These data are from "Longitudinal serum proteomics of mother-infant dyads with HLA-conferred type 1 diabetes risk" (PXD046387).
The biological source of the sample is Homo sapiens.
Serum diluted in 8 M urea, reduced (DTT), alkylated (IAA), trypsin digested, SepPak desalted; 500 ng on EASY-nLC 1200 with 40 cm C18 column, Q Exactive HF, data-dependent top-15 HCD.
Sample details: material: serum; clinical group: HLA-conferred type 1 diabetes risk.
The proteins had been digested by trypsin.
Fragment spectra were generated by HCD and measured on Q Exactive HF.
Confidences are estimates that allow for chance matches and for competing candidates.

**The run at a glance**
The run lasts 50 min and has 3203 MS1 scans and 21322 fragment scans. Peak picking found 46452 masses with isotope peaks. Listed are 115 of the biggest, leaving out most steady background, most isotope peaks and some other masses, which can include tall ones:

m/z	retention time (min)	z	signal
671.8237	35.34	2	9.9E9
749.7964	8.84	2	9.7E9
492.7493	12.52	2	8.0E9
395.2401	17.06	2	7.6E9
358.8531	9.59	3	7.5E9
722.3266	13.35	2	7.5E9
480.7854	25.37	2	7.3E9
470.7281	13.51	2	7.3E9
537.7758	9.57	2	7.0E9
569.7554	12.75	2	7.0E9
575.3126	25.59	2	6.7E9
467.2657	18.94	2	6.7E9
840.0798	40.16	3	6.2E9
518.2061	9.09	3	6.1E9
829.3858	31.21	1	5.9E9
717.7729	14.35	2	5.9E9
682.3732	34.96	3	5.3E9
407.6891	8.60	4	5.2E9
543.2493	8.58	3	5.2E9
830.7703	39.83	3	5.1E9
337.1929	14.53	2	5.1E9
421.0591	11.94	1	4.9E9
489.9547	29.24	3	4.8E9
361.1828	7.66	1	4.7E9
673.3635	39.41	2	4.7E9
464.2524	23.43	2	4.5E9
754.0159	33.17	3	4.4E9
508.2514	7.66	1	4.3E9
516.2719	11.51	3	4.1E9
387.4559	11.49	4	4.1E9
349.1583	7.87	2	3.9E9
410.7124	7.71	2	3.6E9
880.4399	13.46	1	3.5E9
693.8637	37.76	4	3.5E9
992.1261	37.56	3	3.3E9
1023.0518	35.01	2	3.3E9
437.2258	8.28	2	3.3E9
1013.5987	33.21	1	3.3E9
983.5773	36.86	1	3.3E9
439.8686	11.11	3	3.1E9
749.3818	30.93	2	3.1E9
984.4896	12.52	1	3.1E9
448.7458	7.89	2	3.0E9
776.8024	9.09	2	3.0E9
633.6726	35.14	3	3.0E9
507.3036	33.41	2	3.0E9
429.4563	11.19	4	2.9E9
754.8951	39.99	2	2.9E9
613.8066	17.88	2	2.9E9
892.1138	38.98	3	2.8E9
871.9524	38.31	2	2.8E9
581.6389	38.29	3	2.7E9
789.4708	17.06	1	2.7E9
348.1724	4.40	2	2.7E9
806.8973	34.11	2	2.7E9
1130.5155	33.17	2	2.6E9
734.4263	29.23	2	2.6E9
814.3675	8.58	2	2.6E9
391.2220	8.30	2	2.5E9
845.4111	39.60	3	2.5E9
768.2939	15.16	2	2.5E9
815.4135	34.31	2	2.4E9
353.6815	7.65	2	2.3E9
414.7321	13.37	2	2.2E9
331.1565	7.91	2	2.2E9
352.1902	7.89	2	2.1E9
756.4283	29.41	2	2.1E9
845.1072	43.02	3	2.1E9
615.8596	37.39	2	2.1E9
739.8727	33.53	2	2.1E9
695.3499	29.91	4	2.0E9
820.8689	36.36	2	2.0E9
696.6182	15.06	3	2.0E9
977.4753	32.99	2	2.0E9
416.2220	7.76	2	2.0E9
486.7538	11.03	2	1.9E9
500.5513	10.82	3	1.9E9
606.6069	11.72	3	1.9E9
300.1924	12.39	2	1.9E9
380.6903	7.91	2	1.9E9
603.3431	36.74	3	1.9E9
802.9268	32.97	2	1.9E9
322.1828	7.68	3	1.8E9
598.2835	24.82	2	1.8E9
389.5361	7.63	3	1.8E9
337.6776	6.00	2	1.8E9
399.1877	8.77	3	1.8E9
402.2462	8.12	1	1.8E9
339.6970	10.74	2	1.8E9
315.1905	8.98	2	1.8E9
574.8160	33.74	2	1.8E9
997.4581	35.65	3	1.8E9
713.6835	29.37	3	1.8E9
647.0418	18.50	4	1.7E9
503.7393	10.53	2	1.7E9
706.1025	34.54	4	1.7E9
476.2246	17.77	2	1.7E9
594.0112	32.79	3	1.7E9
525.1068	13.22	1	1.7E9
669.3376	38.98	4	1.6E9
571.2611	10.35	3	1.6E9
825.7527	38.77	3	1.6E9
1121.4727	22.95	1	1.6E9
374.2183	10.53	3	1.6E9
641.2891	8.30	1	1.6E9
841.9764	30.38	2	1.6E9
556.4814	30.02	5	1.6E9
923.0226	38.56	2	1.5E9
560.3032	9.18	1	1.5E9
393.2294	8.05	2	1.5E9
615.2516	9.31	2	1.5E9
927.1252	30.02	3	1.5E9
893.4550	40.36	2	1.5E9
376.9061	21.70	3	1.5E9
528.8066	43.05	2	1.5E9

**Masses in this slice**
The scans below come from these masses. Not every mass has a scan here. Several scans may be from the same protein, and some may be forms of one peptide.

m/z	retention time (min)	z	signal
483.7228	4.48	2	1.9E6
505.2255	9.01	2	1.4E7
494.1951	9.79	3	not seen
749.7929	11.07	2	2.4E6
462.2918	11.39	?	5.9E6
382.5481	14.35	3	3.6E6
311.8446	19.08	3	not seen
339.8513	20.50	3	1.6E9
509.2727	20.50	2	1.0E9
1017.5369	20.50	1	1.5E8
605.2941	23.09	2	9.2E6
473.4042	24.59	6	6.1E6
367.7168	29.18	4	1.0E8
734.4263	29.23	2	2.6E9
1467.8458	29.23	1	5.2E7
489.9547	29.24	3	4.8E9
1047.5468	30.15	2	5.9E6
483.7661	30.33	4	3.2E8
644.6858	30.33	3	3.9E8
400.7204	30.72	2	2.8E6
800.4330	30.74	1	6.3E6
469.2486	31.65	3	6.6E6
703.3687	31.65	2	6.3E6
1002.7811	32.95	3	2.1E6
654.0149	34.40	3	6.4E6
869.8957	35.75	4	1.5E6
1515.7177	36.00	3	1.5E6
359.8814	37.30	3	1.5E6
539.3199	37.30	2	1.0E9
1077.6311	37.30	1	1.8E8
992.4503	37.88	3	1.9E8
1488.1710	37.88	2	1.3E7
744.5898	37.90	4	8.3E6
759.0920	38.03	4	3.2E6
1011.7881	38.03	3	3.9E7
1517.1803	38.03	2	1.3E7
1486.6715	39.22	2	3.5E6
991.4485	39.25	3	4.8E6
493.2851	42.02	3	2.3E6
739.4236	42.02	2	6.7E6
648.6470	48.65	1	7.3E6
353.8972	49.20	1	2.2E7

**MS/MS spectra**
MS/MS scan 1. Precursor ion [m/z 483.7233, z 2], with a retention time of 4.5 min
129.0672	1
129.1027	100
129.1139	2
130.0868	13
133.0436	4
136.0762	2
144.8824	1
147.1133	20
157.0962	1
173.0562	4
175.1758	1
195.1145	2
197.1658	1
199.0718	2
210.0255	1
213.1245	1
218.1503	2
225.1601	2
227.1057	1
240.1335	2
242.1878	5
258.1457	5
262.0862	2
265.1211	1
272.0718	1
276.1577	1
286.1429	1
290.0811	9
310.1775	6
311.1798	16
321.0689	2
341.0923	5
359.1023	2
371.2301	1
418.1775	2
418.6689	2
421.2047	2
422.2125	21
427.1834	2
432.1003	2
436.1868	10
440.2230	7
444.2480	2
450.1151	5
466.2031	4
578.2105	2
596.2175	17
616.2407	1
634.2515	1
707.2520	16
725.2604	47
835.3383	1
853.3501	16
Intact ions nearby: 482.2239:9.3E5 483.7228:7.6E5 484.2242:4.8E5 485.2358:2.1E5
Call: IKEC(+57.02)C(+57.02)EK (tentative, 50%); LKEC(+57.02)C(+57.02)EK (tentative, 50%)
Protein: Albumin (ALB, P02768) (or a close relative)
Assigned peaks (best match): 129.10 y1-H2O; 130.09 y1-NH3; 133.04 Imm-C(cam); 147.11 y1; 225.16 b2-NH3; 242.19 b2; 258.15 y2-H2O; 262.09 int(EC(+57.02)-CO); 272.07 int(EC(+57.02)-H2O); 276.16 y2; 290.08 int(EC(+57.02)); 321.07 int(C(+57.02)C(+57.02)); 371.23 b3; 418.18 y3-H2O; 418.67 y6-NH3(2+); 427.18 y6(2+); 432.10 int(EC(+57.02)C(+57.02)-H2O); 436.19 y3; 450.12 int(EC(+57.02)C(+57.02)); 578.21 y4-H2O; 596.22 y4; 707.25 y5-H2O; 725.26 y5; 835.34 y6-H2O; 853.35 y6

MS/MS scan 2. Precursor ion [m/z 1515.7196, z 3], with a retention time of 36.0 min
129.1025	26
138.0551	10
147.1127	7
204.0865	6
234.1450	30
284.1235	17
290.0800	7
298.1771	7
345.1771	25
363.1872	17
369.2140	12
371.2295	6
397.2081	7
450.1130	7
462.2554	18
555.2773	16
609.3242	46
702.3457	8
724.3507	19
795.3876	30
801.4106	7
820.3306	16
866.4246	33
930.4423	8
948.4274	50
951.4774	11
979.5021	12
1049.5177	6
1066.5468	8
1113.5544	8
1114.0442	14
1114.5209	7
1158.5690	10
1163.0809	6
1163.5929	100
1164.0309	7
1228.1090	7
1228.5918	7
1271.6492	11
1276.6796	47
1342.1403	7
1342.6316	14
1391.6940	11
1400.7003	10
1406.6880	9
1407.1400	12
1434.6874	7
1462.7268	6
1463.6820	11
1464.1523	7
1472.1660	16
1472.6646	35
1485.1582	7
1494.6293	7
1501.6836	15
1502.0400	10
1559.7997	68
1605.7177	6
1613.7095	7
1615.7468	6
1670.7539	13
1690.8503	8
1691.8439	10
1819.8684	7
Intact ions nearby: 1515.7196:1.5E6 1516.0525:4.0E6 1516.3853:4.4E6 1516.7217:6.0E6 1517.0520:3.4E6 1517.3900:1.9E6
Call: no peptide assigned

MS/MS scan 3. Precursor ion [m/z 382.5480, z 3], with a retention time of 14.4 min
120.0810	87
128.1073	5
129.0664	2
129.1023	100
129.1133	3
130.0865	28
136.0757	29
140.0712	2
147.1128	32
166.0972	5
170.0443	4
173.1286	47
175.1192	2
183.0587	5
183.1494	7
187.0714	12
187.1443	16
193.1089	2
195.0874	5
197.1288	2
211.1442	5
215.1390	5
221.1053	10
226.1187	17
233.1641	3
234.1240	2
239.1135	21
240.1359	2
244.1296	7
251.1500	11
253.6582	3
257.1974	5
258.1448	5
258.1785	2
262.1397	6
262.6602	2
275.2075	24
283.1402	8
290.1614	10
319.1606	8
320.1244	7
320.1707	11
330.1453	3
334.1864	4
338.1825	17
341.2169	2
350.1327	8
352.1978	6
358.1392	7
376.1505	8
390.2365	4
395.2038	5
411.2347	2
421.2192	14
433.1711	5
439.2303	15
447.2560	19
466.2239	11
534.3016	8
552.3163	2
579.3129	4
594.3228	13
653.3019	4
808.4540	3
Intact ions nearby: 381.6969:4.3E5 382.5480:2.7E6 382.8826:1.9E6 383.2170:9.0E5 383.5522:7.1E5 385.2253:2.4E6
Call: no reliable match

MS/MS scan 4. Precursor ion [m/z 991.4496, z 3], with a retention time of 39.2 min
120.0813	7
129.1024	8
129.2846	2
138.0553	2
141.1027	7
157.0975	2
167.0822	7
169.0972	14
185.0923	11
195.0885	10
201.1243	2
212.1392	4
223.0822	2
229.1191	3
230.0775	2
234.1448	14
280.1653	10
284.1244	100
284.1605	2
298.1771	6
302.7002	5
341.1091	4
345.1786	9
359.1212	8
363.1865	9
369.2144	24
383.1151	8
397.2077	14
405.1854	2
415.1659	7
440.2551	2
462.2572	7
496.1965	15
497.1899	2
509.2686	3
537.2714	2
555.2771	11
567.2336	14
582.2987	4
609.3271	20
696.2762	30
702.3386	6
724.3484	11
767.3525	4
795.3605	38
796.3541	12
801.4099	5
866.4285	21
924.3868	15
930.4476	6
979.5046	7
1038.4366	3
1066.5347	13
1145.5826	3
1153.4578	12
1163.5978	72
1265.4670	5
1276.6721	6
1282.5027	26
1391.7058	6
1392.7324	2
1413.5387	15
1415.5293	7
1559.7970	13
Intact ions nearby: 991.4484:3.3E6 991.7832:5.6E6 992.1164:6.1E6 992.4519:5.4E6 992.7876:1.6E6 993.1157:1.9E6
Call: S(-18.01)H(+15.99)C(+57.02)IAEVENDEMPADLPSLAADFVESK (tentative, 40%); anything else (tentative, 60%)
Protein: Albumin (ALB, P02768), if the peptide is right
Assigned peaks: 120.08 Imm-F; 129.10 y1-H2O; 141.10 int(PA-CO); 157.10 int(PS-CO); 167.08 int(PS-H2O); 169.10 int(PA); 185.09 int(PS); 195.09 a2; 201.12 int(SL); 223.08 b2; 229.12 int(EV); 230.08 int(ND); 234.14 y2; 280.17 int(LPS-H2O); 284.12 b5(2+); 298.18 int(LPS); 341.11 int(END-H2O); 345.18 y3-H2O; 359.12 int(END); 363.19 y3; 369.21 int(PSLA); 383.12 b3; 397.21 int(PADL); 415.17 int(MPAD); 462.26 y4; 496.20 b4; 555.28 int(PSLAAD); 567.23 b5; 582.30 y11(2+); 609.33 y5; 696.28 b6; 724.35 y6; 767.35 a7; 795.36 b7; 866.43 y8; 924.39 b8; 979.50 y9; 1038.44 b9; 1066.53 y10; 1145.58 y11-H2O; 1153.46 b10; 1163.60 y11; 1265.47 b11-NH3; 1276.67 y12; 1282.50 b11; 1391.71 y13; 1413.54 b12; 1559.80 y15

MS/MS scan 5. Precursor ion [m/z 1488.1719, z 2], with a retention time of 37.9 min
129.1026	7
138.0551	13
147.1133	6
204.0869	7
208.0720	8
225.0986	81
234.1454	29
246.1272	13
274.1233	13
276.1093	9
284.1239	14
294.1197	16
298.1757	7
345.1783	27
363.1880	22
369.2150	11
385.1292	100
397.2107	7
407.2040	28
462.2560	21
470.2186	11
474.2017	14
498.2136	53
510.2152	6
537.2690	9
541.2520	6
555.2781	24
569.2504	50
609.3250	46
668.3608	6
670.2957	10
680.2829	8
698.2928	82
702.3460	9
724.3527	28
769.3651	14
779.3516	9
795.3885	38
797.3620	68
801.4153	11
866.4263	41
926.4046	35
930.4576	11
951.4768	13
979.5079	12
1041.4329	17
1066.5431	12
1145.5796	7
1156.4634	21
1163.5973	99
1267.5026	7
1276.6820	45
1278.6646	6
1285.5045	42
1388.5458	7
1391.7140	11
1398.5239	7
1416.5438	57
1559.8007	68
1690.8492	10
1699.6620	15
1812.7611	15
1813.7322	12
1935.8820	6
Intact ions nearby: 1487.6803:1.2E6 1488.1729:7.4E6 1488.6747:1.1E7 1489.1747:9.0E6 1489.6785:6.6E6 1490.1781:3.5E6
Call: SHC(+57.02)IAEVEN(+0.98)DEMPADLPSLAADFVESK (confident, 99%)
Protein: Albumin (ALB, P02768)
Assigned peaks: 129.10 y1-H2O; 147.11 y1; 225.10 b2; 234.15 y2; 246.13 int(C(+57.02)I-CO); 274.12 int(C(+57.02)I); 284.12 int(PAD); 298.18 int(LPS); 345.18 y3-H2O; 363.19 y3; 369.22 int(PSLA); 385.13 b3; 397.21 int(PADL); 462.26 y4; 470.22 a4; 474.20 int(C(+57.02)IAE); 498.21 b4; 541.25 a5; 555.28 int(PSLAAD); 569.25 b5; 609.33 y5; 670.30 a6; 680.28 b6-H2O; 698.29 b6; 724.35 y6; 769.37 a7; 779.35 b7-H2O; 795.39 y7; 797.36 b7; 866.43 y8; 926.40 b8; 979.51 y9; 1041.43 b9; 1066.54 y10; 1145.58 y11-H2O; 1156.46 b10; 1163.60 y11; 1267.50 b11-H2O; 1276.68 y12; 1285.50 b11; 1388.55 a12; 1391.71 y13; 1398.52 b12-H2O; 1416.54 b12; 1559.80 y15; 1690.85 y16; 1699.66 b15

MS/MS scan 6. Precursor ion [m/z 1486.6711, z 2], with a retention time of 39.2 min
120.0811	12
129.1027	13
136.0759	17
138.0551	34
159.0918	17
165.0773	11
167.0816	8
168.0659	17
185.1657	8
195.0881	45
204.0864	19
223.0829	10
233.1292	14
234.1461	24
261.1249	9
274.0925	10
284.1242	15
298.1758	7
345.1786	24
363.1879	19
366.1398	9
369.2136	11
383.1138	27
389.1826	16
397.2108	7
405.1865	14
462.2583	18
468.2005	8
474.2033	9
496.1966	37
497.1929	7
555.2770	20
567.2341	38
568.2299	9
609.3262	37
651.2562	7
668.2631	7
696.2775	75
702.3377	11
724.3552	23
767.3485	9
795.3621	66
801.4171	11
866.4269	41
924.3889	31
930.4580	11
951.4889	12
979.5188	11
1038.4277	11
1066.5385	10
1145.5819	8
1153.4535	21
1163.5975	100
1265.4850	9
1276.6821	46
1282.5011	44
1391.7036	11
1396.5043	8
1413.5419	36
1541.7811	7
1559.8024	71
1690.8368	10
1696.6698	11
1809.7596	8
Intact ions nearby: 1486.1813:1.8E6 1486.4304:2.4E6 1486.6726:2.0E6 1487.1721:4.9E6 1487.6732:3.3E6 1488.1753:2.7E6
Call: SH(+15.99)C(+57.02)IAE(-18.01)VENDEMPADLPSLAADFVESK (tentative, 40%); anything else (tentative, 60%)
Protein: Albumin (ALB, P02768), if the peptide is right
Assigned peaks: 120.08 Imm-F; 129.10 y1-H2O; 223.08 b2-H2O; 234.15 y2; 284.12 int(PAD); 298.18 int(LPS); 345.18 y3-H2O; 363.19 y3; 369.21 int(PSLA); 383.11 b3-H2O; 397.21 int(PADL); 462.26 y4; 496.20 b4-H2O; 555.28 int(PSLAAD); 567.23 b5-H2O; 609.33 y5; 696.28 b6; 724.36 y6; 866.43 y8; 924.39 b8; 979.52 y9; 1038.43 b9; 1066.54 y10; 1145.58 y11-H2O; 1153.45 b10; 1163.60 y11; 1265.49 b11-NH3; 1276.68 y12; 1282.50 b11; 1391.70 y13; 1396.50 b12-NH3; 1413.54 b12; 1541.78 y15-H2O; 1559.80 y15; 1690.84 y16; 1696.67 b15; 1809.76 b16

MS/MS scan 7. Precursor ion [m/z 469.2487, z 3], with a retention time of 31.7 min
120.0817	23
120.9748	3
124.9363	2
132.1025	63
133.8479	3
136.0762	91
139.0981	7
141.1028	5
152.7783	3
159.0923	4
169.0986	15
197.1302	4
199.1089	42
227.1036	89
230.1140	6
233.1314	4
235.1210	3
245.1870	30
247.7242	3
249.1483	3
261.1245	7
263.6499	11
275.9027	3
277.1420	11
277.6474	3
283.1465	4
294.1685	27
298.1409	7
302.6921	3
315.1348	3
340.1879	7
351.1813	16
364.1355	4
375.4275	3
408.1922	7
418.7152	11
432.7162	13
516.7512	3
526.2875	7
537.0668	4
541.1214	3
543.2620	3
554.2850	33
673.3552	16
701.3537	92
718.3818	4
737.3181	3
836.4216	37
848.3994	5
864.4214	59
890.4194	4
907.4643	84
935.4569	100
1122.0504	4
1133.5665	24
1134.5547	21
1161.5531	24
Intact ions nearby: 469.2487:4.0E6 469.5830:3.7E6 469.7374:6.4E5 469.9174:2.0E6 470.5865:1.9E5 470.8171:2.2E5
Call: RHPYFYAPELL (confident, 99%)
Protein: Albumin (ALB, P02768)
Assigned peaks: 120.08 Imm-F; 132.10 y1; 136.08 Imm-Y; 141.10 int(AP-CO); 169.10 int(AP); 199.11 int(PE-CO); 227.10 int(PE); 233.13 int(PY-CO); 235.12 int(HP); 245.19 y2; 261.12 int(PY); 277.14 b2-NH3; 277.65 b4(2+); 294.17 b2; 298.14 int(APE); 340.19 int(PEL); 351.18 b5(2+); 408.19 int(PYF); 432.72 b6(2+); 526.29 a4; 554.29 b4; 673.36 a5; 701.35 b5; 836.42 a6; 864.42 b6; 907.46 a7; 935.46 b7; 1161.55 b9

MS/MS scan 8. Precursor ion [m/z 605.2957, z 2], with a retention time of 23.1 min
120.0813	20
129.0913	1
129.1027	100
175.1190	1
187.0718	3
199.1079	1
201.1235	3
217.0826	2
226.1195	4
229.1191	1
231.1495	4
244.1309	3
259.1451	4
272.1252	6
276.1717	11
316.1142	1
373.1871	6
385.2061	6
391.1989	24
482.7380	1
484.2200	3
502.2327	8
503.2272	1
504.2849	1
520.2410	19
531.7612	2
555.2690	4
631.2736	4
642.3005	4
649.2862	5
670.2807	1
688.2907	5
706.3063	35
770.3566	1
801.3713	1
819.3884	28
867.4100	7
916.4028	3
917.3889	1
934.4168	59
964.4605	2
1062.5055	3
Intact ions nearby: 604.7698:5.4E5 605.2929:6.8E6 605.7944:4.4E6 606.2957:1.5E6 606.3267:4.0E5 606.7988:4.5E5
Call: FKDLGEEN(-17.03)FK (doubtful, 35%); anything else (leaning, 65%)
Protein: Albumin (ALB, P02768), if the peptide is right
Assigned peaks: 120.08 Imm-F; 129.10 y1-H2O; 187.07 int(GE); 201.12 int(DL-CO); 229.12 int(DL); 244.13 int(KD); 259.15 b2-NH3; 276.17 b2; 316.11 int(GEE); 373.19 b3-H2O; 391.20 b3; 502.23 y4-H2O; 504.28 b4; 520.24 y4; 531.76 y9(2+); 631.27 y5-H2O; 649.29 y5; 688.29 y6-H2O; 706.31 y6; 801.37 b7-H2O; 819.39 b7; 916.40 b8; 917.39 y8-NH3; 934.42 y8; 1062.51 y9

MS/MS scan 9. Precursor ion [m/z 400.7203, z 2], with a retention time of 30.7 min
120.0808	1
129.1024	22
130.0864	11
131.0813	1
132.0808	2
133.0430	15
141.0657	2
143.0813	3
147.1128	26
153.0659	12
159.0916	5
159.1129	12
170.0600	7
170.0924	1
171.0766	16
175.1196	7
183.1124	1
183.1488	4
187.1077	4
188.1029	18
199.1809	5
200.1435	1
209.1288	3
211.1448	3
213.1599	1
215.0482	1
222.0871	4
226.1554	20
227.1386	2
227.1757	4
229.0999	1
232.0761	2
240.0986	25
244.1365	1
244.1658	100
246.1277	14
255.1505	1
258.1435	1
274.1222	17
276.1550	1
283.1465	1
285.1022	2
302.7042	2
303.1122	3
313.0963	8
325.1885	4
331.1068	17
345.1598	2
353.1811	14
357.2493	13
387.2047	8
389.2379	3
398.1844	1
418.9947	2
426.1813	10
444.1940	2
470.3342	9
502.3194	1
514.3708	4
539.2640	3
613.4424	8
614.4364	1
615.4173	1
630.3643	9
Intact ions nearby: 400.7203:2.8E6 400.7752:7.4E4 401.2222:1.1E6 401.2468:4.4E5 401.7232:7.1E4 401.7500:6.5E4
Call: (+27.99)-AAC(+57.02)LLPK (fairly confident, 85%); anything else (doubtful, 15%)
Protein: Albumin (ALB, P02768)
Assigned peaks: 129.10 y1-H2O; 130.09 y1-NH3; 133.04 Imm-C(cam); 143.08 a2; 147.11 y1; 153.07 b2-H2O; 171.08 b2; 183.15 int(LP-CO); 199.18 int(LL-CO); 211.14 int(LP); 226.16 y2-H2O; 227.14 y2-NH3; 227.18 int(LL); 232.08 int(AC(+57.02)); 244.17 y2; 246.13 int(C(+57.02)L-CO); 274.12 int(C(+57.02)L); 303.11 a3; 313.10 b3-H2O; 331.11 b3; 345.16 int(AC(+57.02)L); 357.25 y3; 387.20 int(C(+57.02)LL); 426.18 b4-H2O; 444.19 b4; 470.33 y4; 539.26 b5-H2O; 630.36 y5

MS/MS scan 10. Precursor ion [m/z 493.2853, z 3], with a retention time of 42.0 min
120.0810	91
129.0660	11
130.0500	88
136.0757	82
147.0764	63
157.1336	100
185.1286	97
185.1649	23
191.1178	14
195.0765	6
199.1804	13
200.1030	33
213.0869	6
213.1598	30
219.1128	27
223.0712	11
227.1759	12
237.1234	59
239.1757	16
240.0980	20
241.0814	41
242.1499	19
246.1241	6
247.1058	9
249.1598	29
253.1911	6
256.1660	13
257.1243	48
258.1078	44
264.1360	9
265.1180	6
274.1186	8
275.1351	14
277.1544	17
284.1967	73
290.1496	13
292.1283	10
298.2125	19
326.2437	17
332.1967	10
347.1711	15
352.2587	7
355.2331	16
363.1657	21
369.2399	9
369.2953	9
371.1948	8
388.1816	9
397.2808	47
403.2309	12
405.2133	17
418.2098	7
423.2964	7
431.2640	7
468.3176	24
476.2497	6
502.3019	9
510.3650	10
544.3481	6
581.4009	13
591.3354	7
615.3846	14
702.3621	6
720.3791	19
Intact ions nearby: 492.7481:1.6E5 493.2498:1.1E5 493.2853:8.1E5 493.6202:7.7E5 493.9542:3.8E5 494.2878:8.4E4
Call: ALVLIAFAQYLQQ (confident, 99%)
Protein: Albumin (ALB, P02768)
Assigned peaks: 120.08 Imm-F; 129.07 y1-H2O; 130.05 y1-NH3; 136.08 Imm-Y; 147.08 y1; 157.13 a2; 185.13 b2; 185.16 int(LV-CO); 191.12 int(AF-CO); 199.18 int(LI-CO); 200.10 int(AQ); 213.16 int(LV); 219.11 int(AF); 227.18 int(LI); 242.15 int(LQ); 249.16 int(YL-CO); 257.12 y2-H2O; 258.11 y2-NH3; 264.14 int(QY-CO); 275.14 y2; 277.15 int(YL); 284.20 b3; 290.15 int(AFA); 292.13 int(QY); 298.21 int(LIA); 326.24 int(LVL); 332.20 int(IAF); 347.17 int(FAQ); 363.17 int(AQY); 371.19 y3-NH3; 397.28 b4; 403.23 int(IAFA); 405.21 int(QYL); 418.21 int(AFAQ); 476.25 int(AQYL); 510.37 b5; 581.40 b6

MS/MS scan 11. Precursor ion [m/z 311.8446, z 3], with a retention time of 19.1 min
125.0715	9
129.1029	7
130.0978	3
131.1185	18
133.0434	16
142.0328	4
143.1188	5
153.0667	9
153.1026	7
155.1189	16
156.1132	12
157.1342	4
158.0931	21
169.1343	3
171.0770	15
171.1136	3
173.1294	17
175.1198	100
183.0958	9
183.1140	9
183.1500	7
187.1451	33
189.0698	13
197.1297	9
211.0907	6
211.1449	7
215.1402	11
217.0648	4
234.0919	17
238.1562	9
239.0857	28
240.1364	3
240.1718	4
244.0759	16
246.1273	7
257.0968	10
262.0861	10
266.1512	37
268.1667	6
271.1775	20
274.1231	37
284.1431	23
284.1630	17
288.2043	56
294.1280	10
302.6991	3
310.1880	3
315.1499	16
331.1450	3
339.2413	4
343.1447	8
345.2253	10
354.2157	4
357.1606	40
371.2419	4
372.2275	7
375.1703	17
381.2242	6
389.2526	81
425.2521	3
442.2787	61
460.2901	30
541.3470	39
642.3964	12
Call: LC(+57.02)TVATLR (confident, 99%)
Protein: Albumin (ALB, P02768)
Assigned peaks: 133.04 Imm-C(cam); 143.12 int(VA-CO); 158.09 y1-NH3; 171.11 int(VA); 175.12 y1; 187.15 int(TL-CO); 197.13 int(TL-H2O); 215.14 int(TL); 234.09 int(C(+57.02)T-CO); 244.08 int(C(+57.02)T-H2O); 246.13 a2; 262.09 int(C(+57.02)T); 271.18 y2-NH3; 274.12 b2; 288.20 y2; 357.16 b3-H2O; 371.24 y3-H2O; 372.23 y3-NH3; 375.17 b3; 389.25 y3; 442.28 y4-H2O; 460.29 y4; 541.35 y5-H2O; 642.40 y6-H2O

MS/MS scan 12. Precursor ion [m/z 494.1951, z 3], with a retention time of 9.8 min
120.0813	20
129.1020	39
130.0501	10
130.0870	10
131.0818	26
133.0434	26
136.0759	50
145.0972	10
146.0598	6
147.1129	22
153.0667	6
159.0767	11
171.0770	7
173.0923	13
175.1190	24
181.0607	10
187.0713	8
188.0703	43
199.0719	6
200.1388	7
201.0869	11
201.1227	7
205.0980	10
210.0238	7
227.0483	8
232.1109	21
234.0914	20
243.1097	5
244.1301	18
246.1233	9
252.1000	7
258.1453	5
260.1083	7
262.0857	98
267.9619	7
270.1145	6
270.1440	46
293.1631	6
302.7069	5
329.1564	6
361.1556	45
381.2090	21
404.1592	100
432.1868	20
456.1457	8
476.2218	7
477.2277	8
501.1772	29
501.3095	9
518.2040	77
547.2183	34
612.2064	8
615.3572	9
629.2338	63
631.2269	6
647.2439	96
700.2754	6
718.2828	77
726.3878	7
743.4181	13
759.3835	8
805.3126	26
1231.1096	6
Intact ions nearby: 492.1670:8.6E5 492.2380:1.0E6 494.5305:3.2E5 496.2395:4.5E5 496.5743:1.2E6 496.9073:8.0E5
Call: TC(+57.02)VADESAENC(+57.02)D(-18.01)K (fairly confident, 90%)
Protein: Albumin (ALB, P02768)
Assigned peaks: 129.10 y1-H2O; 130.09 y1-NH3; 131.08 int(SA-CO); 133.04 Imm-C(cam); 147.11 y1; 159.08 int(SA); 173.09 int(AE-CO); 187.07 int(AD); 201.09 int(AE); 232.11 int(C(+57.02)V-CO); 234.09 a2; 244.13 y2; 260.11 int(C(+57.02)V); 262.09 b2; 361.16 b3; 404.16 y3; 432.19 b4; 501.18 y4-NH3; 518.20 y4; 547.22 b5; 629.23 y5-H2O; 647.24 y5; 700.28 y6-H2O; 718.28 y6; 805.31 y7

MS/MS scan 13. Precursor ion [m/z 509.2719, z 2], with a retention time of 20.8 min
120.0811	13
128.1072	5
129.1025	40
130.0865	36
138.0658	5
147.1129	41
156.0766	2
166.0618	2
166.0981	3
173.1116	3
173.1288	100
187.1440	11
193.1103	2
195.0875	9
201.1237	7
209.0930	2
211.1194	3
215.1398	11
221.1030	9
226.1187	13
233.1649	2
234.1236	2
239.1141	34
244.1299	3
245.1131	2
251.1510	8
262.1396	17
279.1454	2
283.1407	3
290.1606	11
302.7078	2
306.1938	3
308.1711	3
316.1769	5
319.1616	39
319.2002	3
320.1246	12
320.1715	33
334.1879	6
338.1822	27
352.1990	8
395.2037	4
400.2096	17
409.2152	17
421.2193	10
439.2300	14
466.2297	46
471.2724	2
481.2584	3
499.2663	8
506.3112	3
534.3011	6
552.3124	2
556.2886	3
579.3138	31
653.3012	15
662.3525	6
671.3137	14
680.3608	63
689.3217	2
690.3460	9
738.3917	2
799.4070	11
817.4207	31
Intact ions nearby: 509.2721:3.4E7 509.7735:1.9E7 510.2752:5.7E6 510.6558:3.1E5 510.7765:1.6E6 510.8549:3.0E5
Call: SLHTLFGDK (confident, 99%)
Protein: Albumin (ALB, P02768)
Assigned peaks: 120.08 Imm-F; 129.10 y1-H2O; 130.09 y1-NH3; 147.11 y1; 173.13 a2; 187.14 int(TL-CO); 201.12 b2; 211.12 int(HT-CO); 215.14 int(TL); 221.10 int(HT-H2O); 239.11 int(HT); 244.13 y2-H2O; 245.11 y2-NH3; 251.15 int(LH); 262.14 y2; 290.16 y5(2+); 319.16 y3; 320.12 int(FGD); 320.17 b3-H2O; 334.19 int(LHT-H2O); 338.18 b3; 352.20 int(LHT); 400.21 y7-H2O(2+); 409.22 y7(2+); 421.22 b4-H2O; 439.23 b4; 466.23 y4; 499.27 int(HTLF); 534.30 b5-H2O; 552.31 b5; 579.31 y5; 662.35 y6-H2O; 680.36 y6; 738.39 b7-H2O; 799.41 y7-H2O; 817.42 y7

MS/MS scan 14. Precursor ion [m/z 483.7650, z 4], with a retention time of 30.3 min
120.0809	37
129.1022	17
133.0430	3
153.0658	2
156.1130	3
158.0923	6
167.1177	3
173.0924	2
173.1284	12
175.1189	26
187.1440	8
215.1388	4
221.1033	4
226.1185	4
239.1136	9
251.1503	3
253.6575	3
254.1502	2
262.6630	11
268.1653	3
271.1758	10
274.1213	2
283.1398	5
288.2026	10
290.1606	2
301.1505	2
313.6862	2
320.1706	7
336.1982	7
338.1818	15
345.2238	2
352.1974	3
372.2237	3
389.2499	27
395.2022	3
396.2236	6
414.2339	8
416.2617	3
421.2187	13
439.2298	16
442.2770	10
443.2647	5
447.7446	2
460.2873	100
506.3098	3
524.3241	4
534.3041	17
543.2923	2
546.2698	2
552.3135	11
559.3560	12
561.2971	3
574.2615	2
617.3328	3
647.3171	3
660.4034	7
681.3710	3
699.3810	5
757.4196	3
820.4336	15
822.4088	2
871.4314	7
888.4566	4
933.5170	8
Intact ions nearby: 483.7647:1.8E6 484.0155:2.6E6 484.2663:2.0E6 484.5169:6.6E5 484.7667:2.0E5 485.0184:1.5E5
Against scan 13, this peptide measures about 914.50 Da heavier. Recurring here: scan 13's b3, b4 and b5.
Call: SLHTLFGDKLC(+57.02)TVATLR (confident, 99%)
Protein: Albumin (ALB, P02768)
Assigned peaks: 120.08 Imm-F; 133.04 Imm-C(cam); 158.09 y1-NH3; 173.09 int(AT); 173.13 a2; 175.12 y1; 187.14 int(TL-CO); 215.14 int(TL); 221.10 int(HT-H2O); 239.11 int(HT); 251.15 int(LH); 271.18 y2-NH3; 274.12 int(LC(+57.02)); 288.20 y2; 301.15 int(GDK); 320.17 b3-H2O; 338.18 b3; 352.20 int(LHT); 372.22 y3-NH3; 389.25 y3; 414.23 int(GDKL); 421.22 b4-H2O; 439.23 b4; 442.28 y4-H2O; 443.26 y4-NH3; 460.29 y4; 534.30 b5-H2O; 552.31 b5; 559.36 y5; 617.33 y11(2+); 660.40 y6; 681.37 b6-H2O; 699.38 b6; 820.43 y7; 871.43 b8; 933.52 y8

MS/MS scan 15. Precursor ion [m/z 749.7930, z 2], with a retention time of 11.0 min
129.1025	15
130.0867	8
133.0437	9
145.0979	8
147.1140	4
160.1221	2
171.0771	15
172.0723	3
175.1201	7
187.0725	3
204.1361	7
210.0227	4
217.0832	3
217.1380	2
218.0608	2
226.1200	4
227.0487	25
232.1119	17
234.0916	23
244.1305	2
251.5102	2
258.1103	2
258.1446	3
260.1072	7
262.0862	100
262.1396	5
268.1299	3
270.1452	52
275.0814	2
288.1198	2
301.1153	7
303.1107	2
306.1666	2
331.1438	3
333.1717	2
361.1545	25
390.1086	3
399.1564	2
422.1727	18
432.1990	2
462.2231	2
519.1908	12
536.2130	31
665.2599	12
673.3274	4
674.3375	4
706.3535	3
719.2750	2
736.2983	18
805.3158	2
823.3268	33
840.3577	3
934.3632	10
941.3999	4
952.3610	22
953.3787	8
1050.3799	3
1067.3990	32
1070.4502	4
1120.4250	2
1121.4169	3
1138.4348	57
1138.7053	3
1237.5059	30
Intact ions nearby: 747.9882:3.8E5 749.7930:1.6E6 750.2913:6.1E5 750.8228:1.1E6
Against scan 12, the neutral mass is about 18.01 Da heavier. Recurring here: scan 12's b2, b3 and y1. Shifted by that mass: scan 12's y2 to 262.14, y3 to 422.17, y4 to 536.21, y5 to 665.26, y6 to 736.30.
Call: TC(+57.02)VADESAENC(+57.02)DK (confident, 99%)
Protein: Albumin (ALB, P02768)
Assigned peaks: 129.10 y1-H2O; 130.09 y1-NH3; 133.04 Imm-C(cam); 147.11 y1; 187.07 int(AD); 217.08 int(ES); 232.11 int(C(+57.02)V-CO); 234.09 a2; 244.13 y2-H2O; 260.11 int(C(+57.02)V); 262.09 b2; 262.14 y2; 275.08 int(NC(+57.02)); 288.12 int(ESA); 331.14 int(C(+57.02)VA); 361.15 b3; 390.11 int(NC(+57.02)D); 422.17 y3; 432.20 b4; 519.19 y4-NH3; 536.21 y4; 665.26 y5; 719.28 y6-NH3; 736.30 y6; 805.32 y7-H2O; 823.33 y7; 934.36 y8-H2O; 952.36 y8; 1050.38 y9-NH3; 1067.40 y9; 1120.43 y10-H2O; 1121.42 y10-NH3; 1138.43 y10; 1237.51 y11

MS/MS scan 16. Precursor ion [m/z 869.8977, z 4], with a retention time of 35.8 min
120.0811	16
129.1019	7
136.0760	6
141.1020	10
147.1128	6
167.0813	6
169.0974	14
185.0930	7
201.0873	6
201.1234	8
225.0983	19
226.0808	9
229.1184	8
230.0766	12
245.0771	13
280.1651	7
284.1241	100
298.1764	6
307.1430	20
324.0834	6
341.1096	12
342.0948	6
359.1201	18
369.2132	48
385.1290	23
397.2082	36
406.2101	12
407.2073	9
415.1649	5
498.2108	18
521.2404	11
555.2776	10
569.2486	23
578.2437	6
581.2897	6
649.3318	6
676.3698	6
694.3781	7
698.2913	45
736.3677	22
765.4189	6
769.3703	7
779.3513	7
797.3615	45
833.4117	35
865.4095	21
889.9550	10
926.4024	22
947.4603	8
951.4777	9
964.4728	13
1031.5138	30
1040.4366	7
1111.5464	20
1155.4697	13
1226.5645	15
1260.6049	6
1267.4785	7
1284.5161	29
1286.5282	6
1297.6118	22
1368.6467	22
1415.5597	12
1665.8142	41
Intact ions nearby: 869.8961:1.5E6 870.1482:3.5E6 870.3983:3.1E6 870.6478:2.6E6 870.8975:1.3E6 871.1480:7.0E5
Relative to scan 5, this peptide measures about 501.23 Da heavier. Recurring here: scan 5's b2, b3, b4, b5, b6, b7, b8 and y1.
Call: SHC(+57.02)IAEVENDEMPADLPSLAADFVESKDVC(+57.02)K (confident, 99%)
Protein: Albumin (ALB, P02768)
Assigned peaks: 120.08 Imm-F; 129.10 y1-H2O; 141.10 int(PA-CO); 147.11 y1; 167.08 int(PS-H2O); 169.10 int(PA); 185.09 int(PS); 201.09 int(AE); 201.12 int(SL); 225.10 b2; 229.12 int(EV); 230.08 int(ND); 245.08 int(DE); 280.17 int(LPS-H2O); 284.12 int(PAD); 298.18 int(LPS); 307.14 y2; 341.11 int(END-H2O); 359.12 int(END); 369.21 int(PSLA); 385.13 b3; 397.21 int(PADL); 406.21 y3; 415.16 int(MPAD); 498.21 b4; 521.24 y4; 555.28 int(PSLAAD); 569.25 b5; 578.24 b10(2+); 581.29 int(PADLPS); 649.33 y5; 698.29 b6; 736.37 y6; 769.37 a7; 779.35 b7-H2O; 797.36 b7; 833.41 y15(2+); 865.41 y7; 889.96 y16(2+); 926.40 b8; 947.46 y17(2+); 964.47 y8; 1031.51 y19(2+); 1040.44 b9; 1111.55 y9; 1155.47 b10; 1226.56 y10; 1267.48 b11-NH3; 1284.52 b11; 1297.61 y11; 1368.65 y12; 1415.56 b12; 1665.81 y15

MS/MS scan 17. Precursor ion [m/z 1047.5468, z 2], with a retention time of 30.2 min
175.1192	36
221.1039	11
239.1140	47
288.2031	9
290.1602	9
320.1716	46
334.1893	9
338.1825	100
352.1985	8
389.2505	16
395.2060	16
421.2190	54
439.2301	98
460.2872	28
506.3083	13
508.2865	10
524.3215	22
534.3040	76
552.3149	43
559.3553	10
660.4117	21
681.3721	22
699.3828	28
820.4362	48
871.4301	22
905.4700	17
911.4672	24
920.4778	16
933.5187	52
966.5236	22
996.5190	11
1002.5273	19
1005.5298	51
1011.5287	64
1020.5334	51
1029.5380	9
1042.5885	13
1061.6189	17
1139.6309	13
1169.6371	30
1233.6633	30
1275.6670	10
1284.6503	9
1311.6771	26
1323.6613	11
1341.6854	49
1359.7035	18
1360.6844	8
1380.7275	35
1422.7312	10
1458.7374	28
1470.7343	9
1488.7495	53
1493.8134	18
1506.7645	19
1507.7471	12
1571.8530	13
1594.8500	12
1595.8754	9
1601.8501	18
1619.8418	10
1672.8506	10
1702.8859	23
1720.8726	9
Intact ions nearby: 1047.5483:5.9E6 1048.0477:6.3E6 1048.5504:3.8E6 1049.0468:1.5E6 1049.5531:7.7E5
Relative to scan 14, the neutral mass is about 162.05 Da heavier. The peaks in common include scan 14's b8, y1, y2, y3, y4, y5, y7 and y8.
Call: SLHTLFGDK(+162.05)LC(+57.02)TVATLR (fairly confident, 90%)
Protein: Albumin (ALB, P02768)
Assigned peaks: 175.12 y1; 221.10 int(HT-H2O); 239.11 int(HT); 288.20 y2; 320.17 b3-H2O; 334.19 int(LHT-H2O); 338.18 b3; 352.20 int(LHT); 389.25 y3; 421.22 b4-H2O; 439.23 b4; 460.29 y4; 524.32 a5; 534.30 b5-H2O; 552.31 b5; 559.36 y5; 681.37 b6-H2O; 699.38 b6; 820.44 y7; 871.43 b8; 933.52 y8

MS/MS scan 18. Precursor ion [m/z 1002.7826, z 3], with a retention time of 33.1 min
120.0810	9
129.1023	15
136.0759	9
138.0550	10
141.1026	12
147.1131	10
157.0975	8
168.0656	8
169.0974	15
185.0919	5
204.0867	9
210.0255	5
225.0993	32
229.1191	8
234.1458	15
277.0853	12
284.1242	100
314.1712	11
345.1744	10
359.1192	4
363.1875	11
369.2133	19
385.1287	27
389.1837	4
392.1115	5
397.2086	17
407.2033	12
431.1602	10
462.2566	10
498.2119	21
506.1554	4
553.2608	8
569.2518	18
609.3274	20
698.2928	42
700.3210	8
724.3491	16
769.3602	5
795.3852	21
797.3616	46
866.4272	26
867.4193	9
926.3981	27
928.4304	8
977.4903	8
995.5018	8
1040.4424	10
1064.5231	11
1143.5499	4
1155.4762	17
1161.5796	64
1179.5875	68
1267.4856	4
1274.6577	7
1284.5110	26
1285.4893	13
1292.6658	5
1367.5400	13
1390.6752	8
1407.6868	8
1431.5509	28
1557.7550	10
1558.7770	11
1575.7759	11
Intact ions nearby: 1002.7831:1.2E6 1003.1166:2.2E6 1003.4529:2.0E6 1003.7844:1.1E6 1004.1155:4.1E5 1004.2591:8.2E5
Call: SHC(+57.02)IAEVENDEM(+15.99)PADLP(+15.99)SLAADFVESK (doubtful, 35%); anything else (leaning, 65%)
Protein: Albumin (ALB, P02768), if the peptide is right
Assigned peaks: 120.08 Imm-F; 129.10 y1-H2O; 141.10 int(PA-CO); 147.11 y1; 169.10 int(PA); 225.10 b2; 229.12 int(EV); 234.15 y2; 277.09 int(EM(+15.99)); 284.12 int(PAD); 314.17 int(IAE); 345.17 y3-H2O; 359.12 int(END); 363.19 y3; 385.13 b3; 392.11 int(DEM(+15.99)); 397.21 int(PADL); 431.16 int(M(+15.99)PAD); 462.26 y4; 498.21 b4; 506.16 int(NDEM(+15.99)); 569.25 b5; 609.33 y5; 698.29 b6; 724.35 y6; 769.36 a7; 795.39 y7; 797.36 b7; 866.43 y8; 926.40 b8; 1040.44 b9; 1155.48 b10; 1161.58 y11-H2O; 1179.59 y11; 1267.49 b11-NH3; 1274.66 y12-H2O; 1284.51 b11; 1292.67 y12; 1390.68 y13-NH3; 1407.69 y13; 1431.55 b12; 1557.76 y15-H2O; 1558.78 y15-NH3; 1575.78 y15

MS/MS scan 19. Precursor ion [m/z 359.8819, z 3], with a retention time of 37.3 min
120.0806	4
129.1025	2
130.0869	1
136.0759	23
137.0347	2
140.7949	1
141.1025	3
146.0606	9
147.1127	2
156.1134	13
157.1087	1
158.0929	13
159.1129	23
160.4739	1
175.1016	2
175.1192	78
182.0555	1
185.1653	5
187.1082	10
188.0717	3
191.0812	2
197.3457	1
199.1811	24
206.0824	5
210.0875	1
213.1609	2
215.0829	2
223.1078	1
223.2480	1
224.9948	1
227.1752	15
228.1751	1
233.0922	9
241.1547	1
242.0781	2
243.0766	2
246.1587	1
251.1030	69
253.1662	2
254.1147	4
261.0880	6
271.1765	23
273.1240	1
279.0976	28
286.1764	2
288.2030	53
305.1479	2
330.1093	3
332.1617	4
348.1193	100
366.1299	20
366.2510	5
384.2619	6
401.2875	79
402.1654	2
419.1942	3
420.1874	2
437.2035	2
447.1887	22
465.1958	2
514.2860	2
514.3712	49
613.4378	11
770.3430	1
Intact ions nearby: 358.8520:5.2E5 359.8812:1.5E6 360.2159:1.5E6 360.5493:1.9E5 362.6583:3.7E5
Call: DYSVVLLLR (confident, 99%)
Protein: Albumin (ALB, P02768)
Assigned peaks: 136.08 Imm-Y; 157.11 y1-H2O; 158.09 y1-NH3; 159.11 int(SV-CO); 175.12 y1; 185.17 int(VL-CO); 187.11 int(SV); 199.18 int(LL-CO); 213.16 int(VL); 227.18 int(LL); 251.10 a2; 261.09 b2-H2O; 271.18 y2-NH3; 279.10 b2; 286.18 int(SVV); 288.20 y2; 348.12 b3-H2O; 366.13 b3; 384.26 y3-NH3; 401.29 y3; 437.20 a4; 447.19 b4-H2O; 465.20 b4; 514.37 y4; 613.44 y5

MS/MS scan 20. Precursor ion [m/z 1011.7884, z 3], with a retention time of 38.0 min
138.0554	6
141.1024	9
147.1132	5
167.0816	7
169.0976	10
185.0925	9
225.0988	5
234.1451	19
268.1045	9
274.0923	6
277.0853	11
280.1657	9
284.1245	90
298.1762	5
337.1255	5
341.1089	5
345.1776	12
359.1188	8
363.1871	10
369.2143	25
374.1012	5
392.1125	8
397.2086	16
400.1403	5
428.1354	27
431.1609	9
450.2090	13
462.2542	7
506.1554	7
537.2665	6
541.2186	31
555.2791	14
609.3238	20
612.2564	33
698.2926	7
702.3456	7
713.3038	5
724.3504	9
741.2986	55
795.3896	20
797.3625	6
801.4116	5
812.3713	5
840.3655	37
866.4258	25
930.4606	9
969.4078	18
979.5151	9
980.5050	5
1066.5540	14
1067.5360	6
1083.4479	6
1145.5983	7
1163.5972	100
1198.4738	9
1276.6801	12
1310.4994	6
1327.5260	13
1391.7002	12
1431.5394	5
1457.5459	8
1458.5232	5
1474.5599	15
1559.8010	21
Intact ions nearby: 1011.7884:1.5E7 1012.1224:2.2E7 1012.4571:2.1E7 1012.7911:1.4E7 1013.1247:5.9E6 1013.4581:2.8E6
Relative to scan 5, this peptide measures about 58.01 Da heavier. Shared peaks include scan 5's y7, y8, y9, y10, y11, y12, y13 and y15. Shifted by that mass: scan 5's b12 to 1474.56.
Call: (+43.01)-SHC(+57.02)IAEVENDEM(+15.99)PADLPSLAADFVESK (fairly confident, 90%)
Protein: Albumin (ALB, P02768)
Assigned peaks: 141.10 int(PA-CO); 147.11 y1; 167.08 int(PS-H2O); 169.10 int(PA); 185.09 int(PS); 234.15 y2; 268.10 b2; 277.09 int(EM(+15.99)); 280.17 int(LPS-H2O); 284.12 int(PAD); 298.18 int(LPS); 341.11 int(END-H2O); 345.18 y3-H2O; 359.12 int(END); 363.19 y3; 369.21 int(PSLA); 374.10 int(DEM(+15.99)-H2O); 392.11 int(DEM(+15.99)); 397.21 int(PADL); 400.14 a3; 428.14 b3; 431.16 int(M(+15.99)PAD); 462.25 y4; 506.16 int(NDEM(+15.99)); 541.22 b4; 555.28 int(PSLAAD); 609.32 y5; 612.26 b5; 713.30 a6; 724.35 y6; 741.30 b6; 795.39 y7; 812.37 a7; 840.37 b7; 866.43 y8; 969.41 b8; 979.52 y9; 1066.55 y10; 1083.45 b9; 1145.60 y11-H2O; 1163.60 y11; 1198.47 b10; 1276.68 y12; 1310.50 b11-NH3; 1327.53 b11; 1391.70 y13; 1457.55 b12-NH3; 1474.56 b12; 1559.80 y15

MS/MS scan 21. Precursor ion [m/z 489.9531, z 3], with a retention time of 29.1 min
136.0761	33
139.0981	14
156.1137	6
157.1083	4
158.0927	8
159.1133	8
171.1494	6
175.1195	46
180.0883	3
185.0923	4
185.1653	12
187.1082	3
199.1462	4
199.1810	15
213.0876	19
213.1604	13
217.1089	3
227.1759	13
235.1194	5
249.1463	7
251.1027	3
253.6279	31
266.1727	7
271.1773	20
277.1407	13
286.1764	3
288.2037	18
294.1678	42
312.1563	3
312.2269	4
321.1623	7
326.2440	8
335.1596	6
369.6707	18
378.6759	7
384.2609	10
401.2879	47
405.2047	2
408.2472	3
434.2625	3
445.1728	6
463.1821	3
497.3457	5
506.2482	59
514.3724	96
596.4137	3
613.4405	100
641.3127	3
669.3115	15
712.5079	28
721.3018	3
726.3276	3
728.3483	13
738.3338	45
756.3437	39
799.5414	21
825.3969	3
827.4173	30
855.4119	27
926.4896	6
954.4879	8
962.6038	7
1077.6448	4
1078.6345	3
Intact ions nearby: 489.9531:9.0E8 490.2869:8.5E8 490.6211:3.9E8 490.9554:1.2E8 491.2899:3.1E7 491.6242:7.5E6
Relative to scan 19, this peptide measures about 390.21 Da heavier. The peaks in common include that scan's y1, y2, y3, y4 and y5. Shifted by that mass: that scan's b2 to 669.31 (b5 here), b3 to 756.34 (b6 here), b4 to 855.41 (b7 here).
Call: RHPDYSVVLLLR (confident, 99%)
Protein: Albumin (ALB, P02768)
Assigned peaks: 136.08 Imm-Y; 157.11 y1-H2O; 158.09 y1-NH3; 171.15 int(VV-CO); 175.12 y1; 185.09 int(PD-CO); 185.17 int(VL-CO); 187.11 b3-H2O(2+); 199.15 int(VV); 199.18 int(LL-CO); 213.09 int(PD); 213.16 int(VL); 227.18 int(LL); 235.12 int(HP); 251.10 int(YS); 253.63 b4(2+); 266.17 a2; 271.18 y2-NH3; 277.14 b2-NH3; 286.18 int(SVV); 288.20 y2; 294.17 b2; 312.23 int(VVL); 326.24 int(VLL); 335.16 b5(2+); 369.67 b6-H2O(2+); 378.68 b6(2+); 384.26 y3-NH3; 401.29 y3; 463.18 int(PDYS); 497.35 y4-NH3; 506.25 b4; 514.37 y4; 596.41 y5-NH3; 613.44 y5; 641.31 a5; 669.31 b5; 712.51 y6; 728.35 a6; 738.33 b6-H2O; 756.34 b6; 799.54 y7; 827.42 a7; 855.41 b7; 926.49 a8; 954.49 b8; 962.60 y8

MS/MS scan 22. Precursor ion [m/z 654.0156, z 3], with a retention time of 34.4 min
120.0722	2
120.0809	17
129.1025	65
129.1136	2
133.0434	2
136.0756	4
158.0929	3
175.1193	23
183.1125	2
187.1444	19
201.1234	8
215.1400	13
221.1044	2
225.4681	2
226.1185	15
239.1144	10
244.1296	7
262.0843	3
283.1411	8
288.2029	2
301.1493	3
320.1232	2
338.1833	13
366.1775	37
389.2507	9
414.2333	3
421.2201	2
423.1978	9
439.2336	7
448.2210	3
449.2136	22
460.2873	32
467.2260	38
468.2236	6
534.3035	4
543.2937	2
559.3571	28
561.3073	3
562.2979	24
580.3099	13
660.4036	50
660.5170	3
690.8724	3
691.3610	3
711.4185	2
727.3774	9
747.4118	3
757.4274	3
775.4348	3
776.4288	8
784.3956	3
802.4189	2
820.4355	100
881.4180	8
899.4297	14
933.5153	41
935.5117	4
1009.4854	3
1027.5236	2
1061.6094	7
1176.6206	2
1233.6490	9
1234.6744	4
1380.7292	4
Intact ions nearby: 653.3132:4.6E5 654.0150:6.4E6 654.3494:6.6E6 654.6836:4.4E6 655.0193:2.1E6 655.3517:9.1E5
Call: (+27.99)-SLHTLFGDKLC(+57.02)TVATLR (tentative, 45%); SLHT(+27.99)LFGDKLC(+57.02)TVATLR (tentative, 40%); anything else (doubtful, 15%)
Protein: Albumin (ALB, P02768)
Assigned peaks (best match): 120.08 Imm-F; 129.11 Imm-R; 133.04 Imm-C(cam); 158.09 y1-NH3; 175.12 y1; 187.14 int(TL-CO); 201.12 a2; 215.14 int(TL); 221.10 int(HT-H2O); 239.11 int(HT); 244.13 int(DK); 262.08 int(C(+57.02)T); 288.20 y2; 301.15 int(GDK); 320.12 int(FGD); 338.18 a3; 366.18 b3; 389.25 y3; 414.23 int(GDKL); 439.23 a4; 448.22 int(FGDK); 449.21 b4-H2O; 460.29 y4; 467.23 b4; 559.36 y5; 562.30 b5-H2O; 580.31 b5; 660.40 y6; 690.87 y12(2+); 727.38 b6; 747.41 y13(2+); 784.40 b7; 802.42 y7-H2O; 820.44 y7; 881.42 b8-H2O; 899.43 b8; 933.52 y8; 1027.52 b9; 1061.61 y9; 1233.65 y11; 1380.73 y12

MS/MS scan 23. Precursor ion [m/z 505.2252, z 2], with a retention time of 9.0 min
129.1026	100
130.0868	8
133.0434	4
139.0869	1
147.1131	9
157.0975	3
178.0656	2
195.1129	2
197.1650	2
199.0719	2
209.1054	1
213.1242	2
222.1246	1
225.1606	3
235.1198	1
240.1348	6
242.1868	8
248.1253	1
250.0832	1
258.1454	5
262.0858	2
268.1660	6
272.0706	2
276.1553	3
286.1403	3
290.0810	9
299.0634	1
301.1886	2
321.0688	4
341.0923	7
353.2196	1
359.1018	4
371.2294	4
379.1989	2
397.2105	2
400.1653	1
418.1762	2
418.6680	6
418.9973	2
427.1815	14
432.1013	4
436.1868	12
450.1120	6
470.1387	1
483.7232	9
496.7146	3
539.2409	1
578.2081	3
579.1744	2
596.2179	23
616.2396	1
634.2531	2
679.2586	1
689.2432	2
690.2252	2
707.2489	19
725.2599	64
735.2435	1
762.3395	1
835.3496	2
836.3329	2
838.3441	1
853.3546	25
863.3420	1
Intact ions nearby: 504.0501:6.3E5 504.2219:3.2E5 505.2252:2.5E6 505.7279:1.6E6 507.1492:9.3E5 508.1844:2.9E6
Call: (+43.01)-IKEC(+57.02)C(+57.02)EK (tentative, 45%); (+43.01)-LKEC(+57.02)C(+57.02)EK (tentative, 45%); anything else (doubtful, 10%)
Protein: Albumin (ALB, P02768) (or a close relative)
Assigned peaks (best match): 129.10 a1; 130.09 y1-NH3; 133.04 Imm-C(cam); 147.11 y1; 157.10 b1; 258.15 y2-H2O; 262.09 int(EC(+57.02)-CO); 268.17 b2-NH3; 272.07 int(EC(+57.02)-H2O); 276.16 y2; 290.08 int(EC(+57.02)); 321.07 int(C(+57.02)C(+57.02)); 397.21 b3-NH3; 418.18 y3-H2O; 418.67 y6-NH3(2+); 427.18 y6(2+); 432.10 int(EC(+57.02)C(+57.02)-H2O); 436.19 y3; 450.11 int(EC(+57.02)C(+57.02)); 496.71 p-NH3(2+); 578.21 y4-H2O; 596.22 y4; 707.25 y5-H2O; 725.26 y5; 835.35 y6-H2O; 836.33 y6-NH3; 853.35 y6; 863.34 b6

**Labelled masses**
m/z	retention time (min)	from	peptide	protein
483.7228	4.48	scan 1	IKEC(+57.02)C(+57.02)EK (I or L uncertain)	ALB (or a close relative)
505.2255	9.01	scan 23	(+43.01)-IKEC(+57.02)C(+57.02)EK (I or L uncertain)	ALB (or a close relative)
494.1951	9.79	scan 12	TC(+57.02)VADESAENC(+57.02)D(-18.01)K	ALB
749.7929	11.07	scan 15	TC(+57.02)VADESAENC(+57.02)DK	ALB
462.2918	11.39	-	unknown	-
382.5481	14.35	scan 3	unknown	-
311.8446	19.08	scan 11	LC(+57.02)TVATLR	ALB
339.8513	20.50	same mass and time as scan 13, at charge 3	SLHTLFGDK	ALB
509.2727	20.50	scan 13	SLHTLFGDK	ALB
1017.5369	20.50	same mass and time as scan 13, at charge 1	SLHTLFGDK	ALB
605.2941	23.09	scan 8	FKDLGEEN(-17.03)FK (only a guess)	ALB, if the peptide is right
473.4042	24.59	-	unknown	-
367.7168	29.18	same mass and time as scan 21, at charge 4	RHPDYSVVLLLR	ALB
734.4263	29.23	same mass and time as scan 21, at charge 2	RHPDYSVVLLLR	ALB
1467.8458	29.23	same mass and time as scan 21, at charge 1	RHPDYSVVLLLR	ALB
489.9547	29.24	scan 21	RHPDYSVVLLLR	ALB
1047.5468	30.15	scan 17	SLHTLFGDK(+162.05)LC(+57.02)TVATLR	ALB
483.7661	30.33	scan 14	SLHTLFGDKLC(+57.02)TVATLR	ALB
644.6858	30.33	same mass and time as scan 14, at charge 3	SLHTLFGDKLC(+57.02)TVATLR	ALB
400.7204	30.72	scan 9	(+27.99)-AAC(+57.02)LLPK	ALB
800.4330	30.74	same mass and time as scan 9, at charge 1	(+27.99)-AAC(+57.02)LLPK	ALB
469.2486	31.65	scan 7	RHPYFYAPELL	ALB
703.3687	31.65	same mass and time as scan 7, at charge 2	RHPYFYAPELL	ALB
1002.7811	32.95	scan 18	SHC(+57.02)IAEVENDEM(+15.99)PADLP(+15.99)SLAADFVESK (only a guess)	ALB, if the peptide is right
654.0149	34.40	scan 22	(+27.99)-SLHTLFGDKLC(+57.02)TVATLR (site uncertain)	ALB
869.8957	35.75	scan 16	SHC(+57.02)IAEVENDEMPADLPSLAADFVESKDVC(+57.02)K	ALB
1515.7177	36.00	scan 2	unknown	-
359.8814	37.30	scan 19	DYSVVLLLR	ALB
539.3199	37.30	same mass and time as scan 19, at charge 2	DYSVVLLLR	ALB
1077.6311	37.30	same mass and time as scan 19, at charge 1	DYSVVLLLR	ALB
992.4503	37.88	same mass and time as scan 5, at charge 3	SHC(+57.02)IAEVEN(+0.98)DEMPADLPSLAADFVESK	ALB
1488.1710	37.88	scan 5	SHC(+57.02)IAEVEN(+0.98)DEMPADLPSLAADFVESK	ALB
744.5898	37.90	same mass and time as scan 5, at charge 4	SHC(+57.02)IAEVEN(+0.98)DEMPADLPSLAADFVESK	ALB
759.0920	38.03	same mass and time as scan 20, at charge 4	(+43.01)-SHC(+57.02)IAEVENDEM(+15.99)PADLPSLAADFVESK	ALB
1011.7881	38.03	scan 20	(+43.01)-SHC(+57.02)IAEVENDEM(+15.99)PADLPSLAADFVESK	ALB
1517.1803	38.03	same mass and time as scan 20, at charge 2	(+43.01)-SHC(+57.02)IAEVENDEM(+15.99)PADLPSLAADFVESK	ALB
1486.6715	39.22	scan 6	SH(+15.99)C(+57.02)IAE(-18.01)VENDEMPADLPSLAADFVESK (only a guess)	ALB, if the peptide is right
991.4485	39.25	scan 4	S(-18.01)H(+15.99)C(+57.02)IAEVENDEMPADLPSLAADFVESK (only a guess)	ALB, if the peptide is right
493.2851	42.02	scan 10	ALVLIAFAQYLQQ	ALB
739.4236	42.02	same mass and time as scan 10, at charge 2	ALVLIAFAQYLQQ	ALB
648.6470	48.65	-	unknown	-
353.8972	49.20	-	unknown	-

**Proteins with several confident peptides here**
- Scans 1, 5, 7, 9, 10, 11, 12, 13, 14, 15, 16, 17, 19, 20, 21, 22 and 23: 12 peptides of Albumin (ALB, P02768). These scans cover residues 45-57, 76-105, 169-179, 199-205, 299-305, 311-341 and 361-372 of its 609 residues. 1 of the peptides could also come from a close relative. Scans 4, 6, 8 and 18 may belong here too.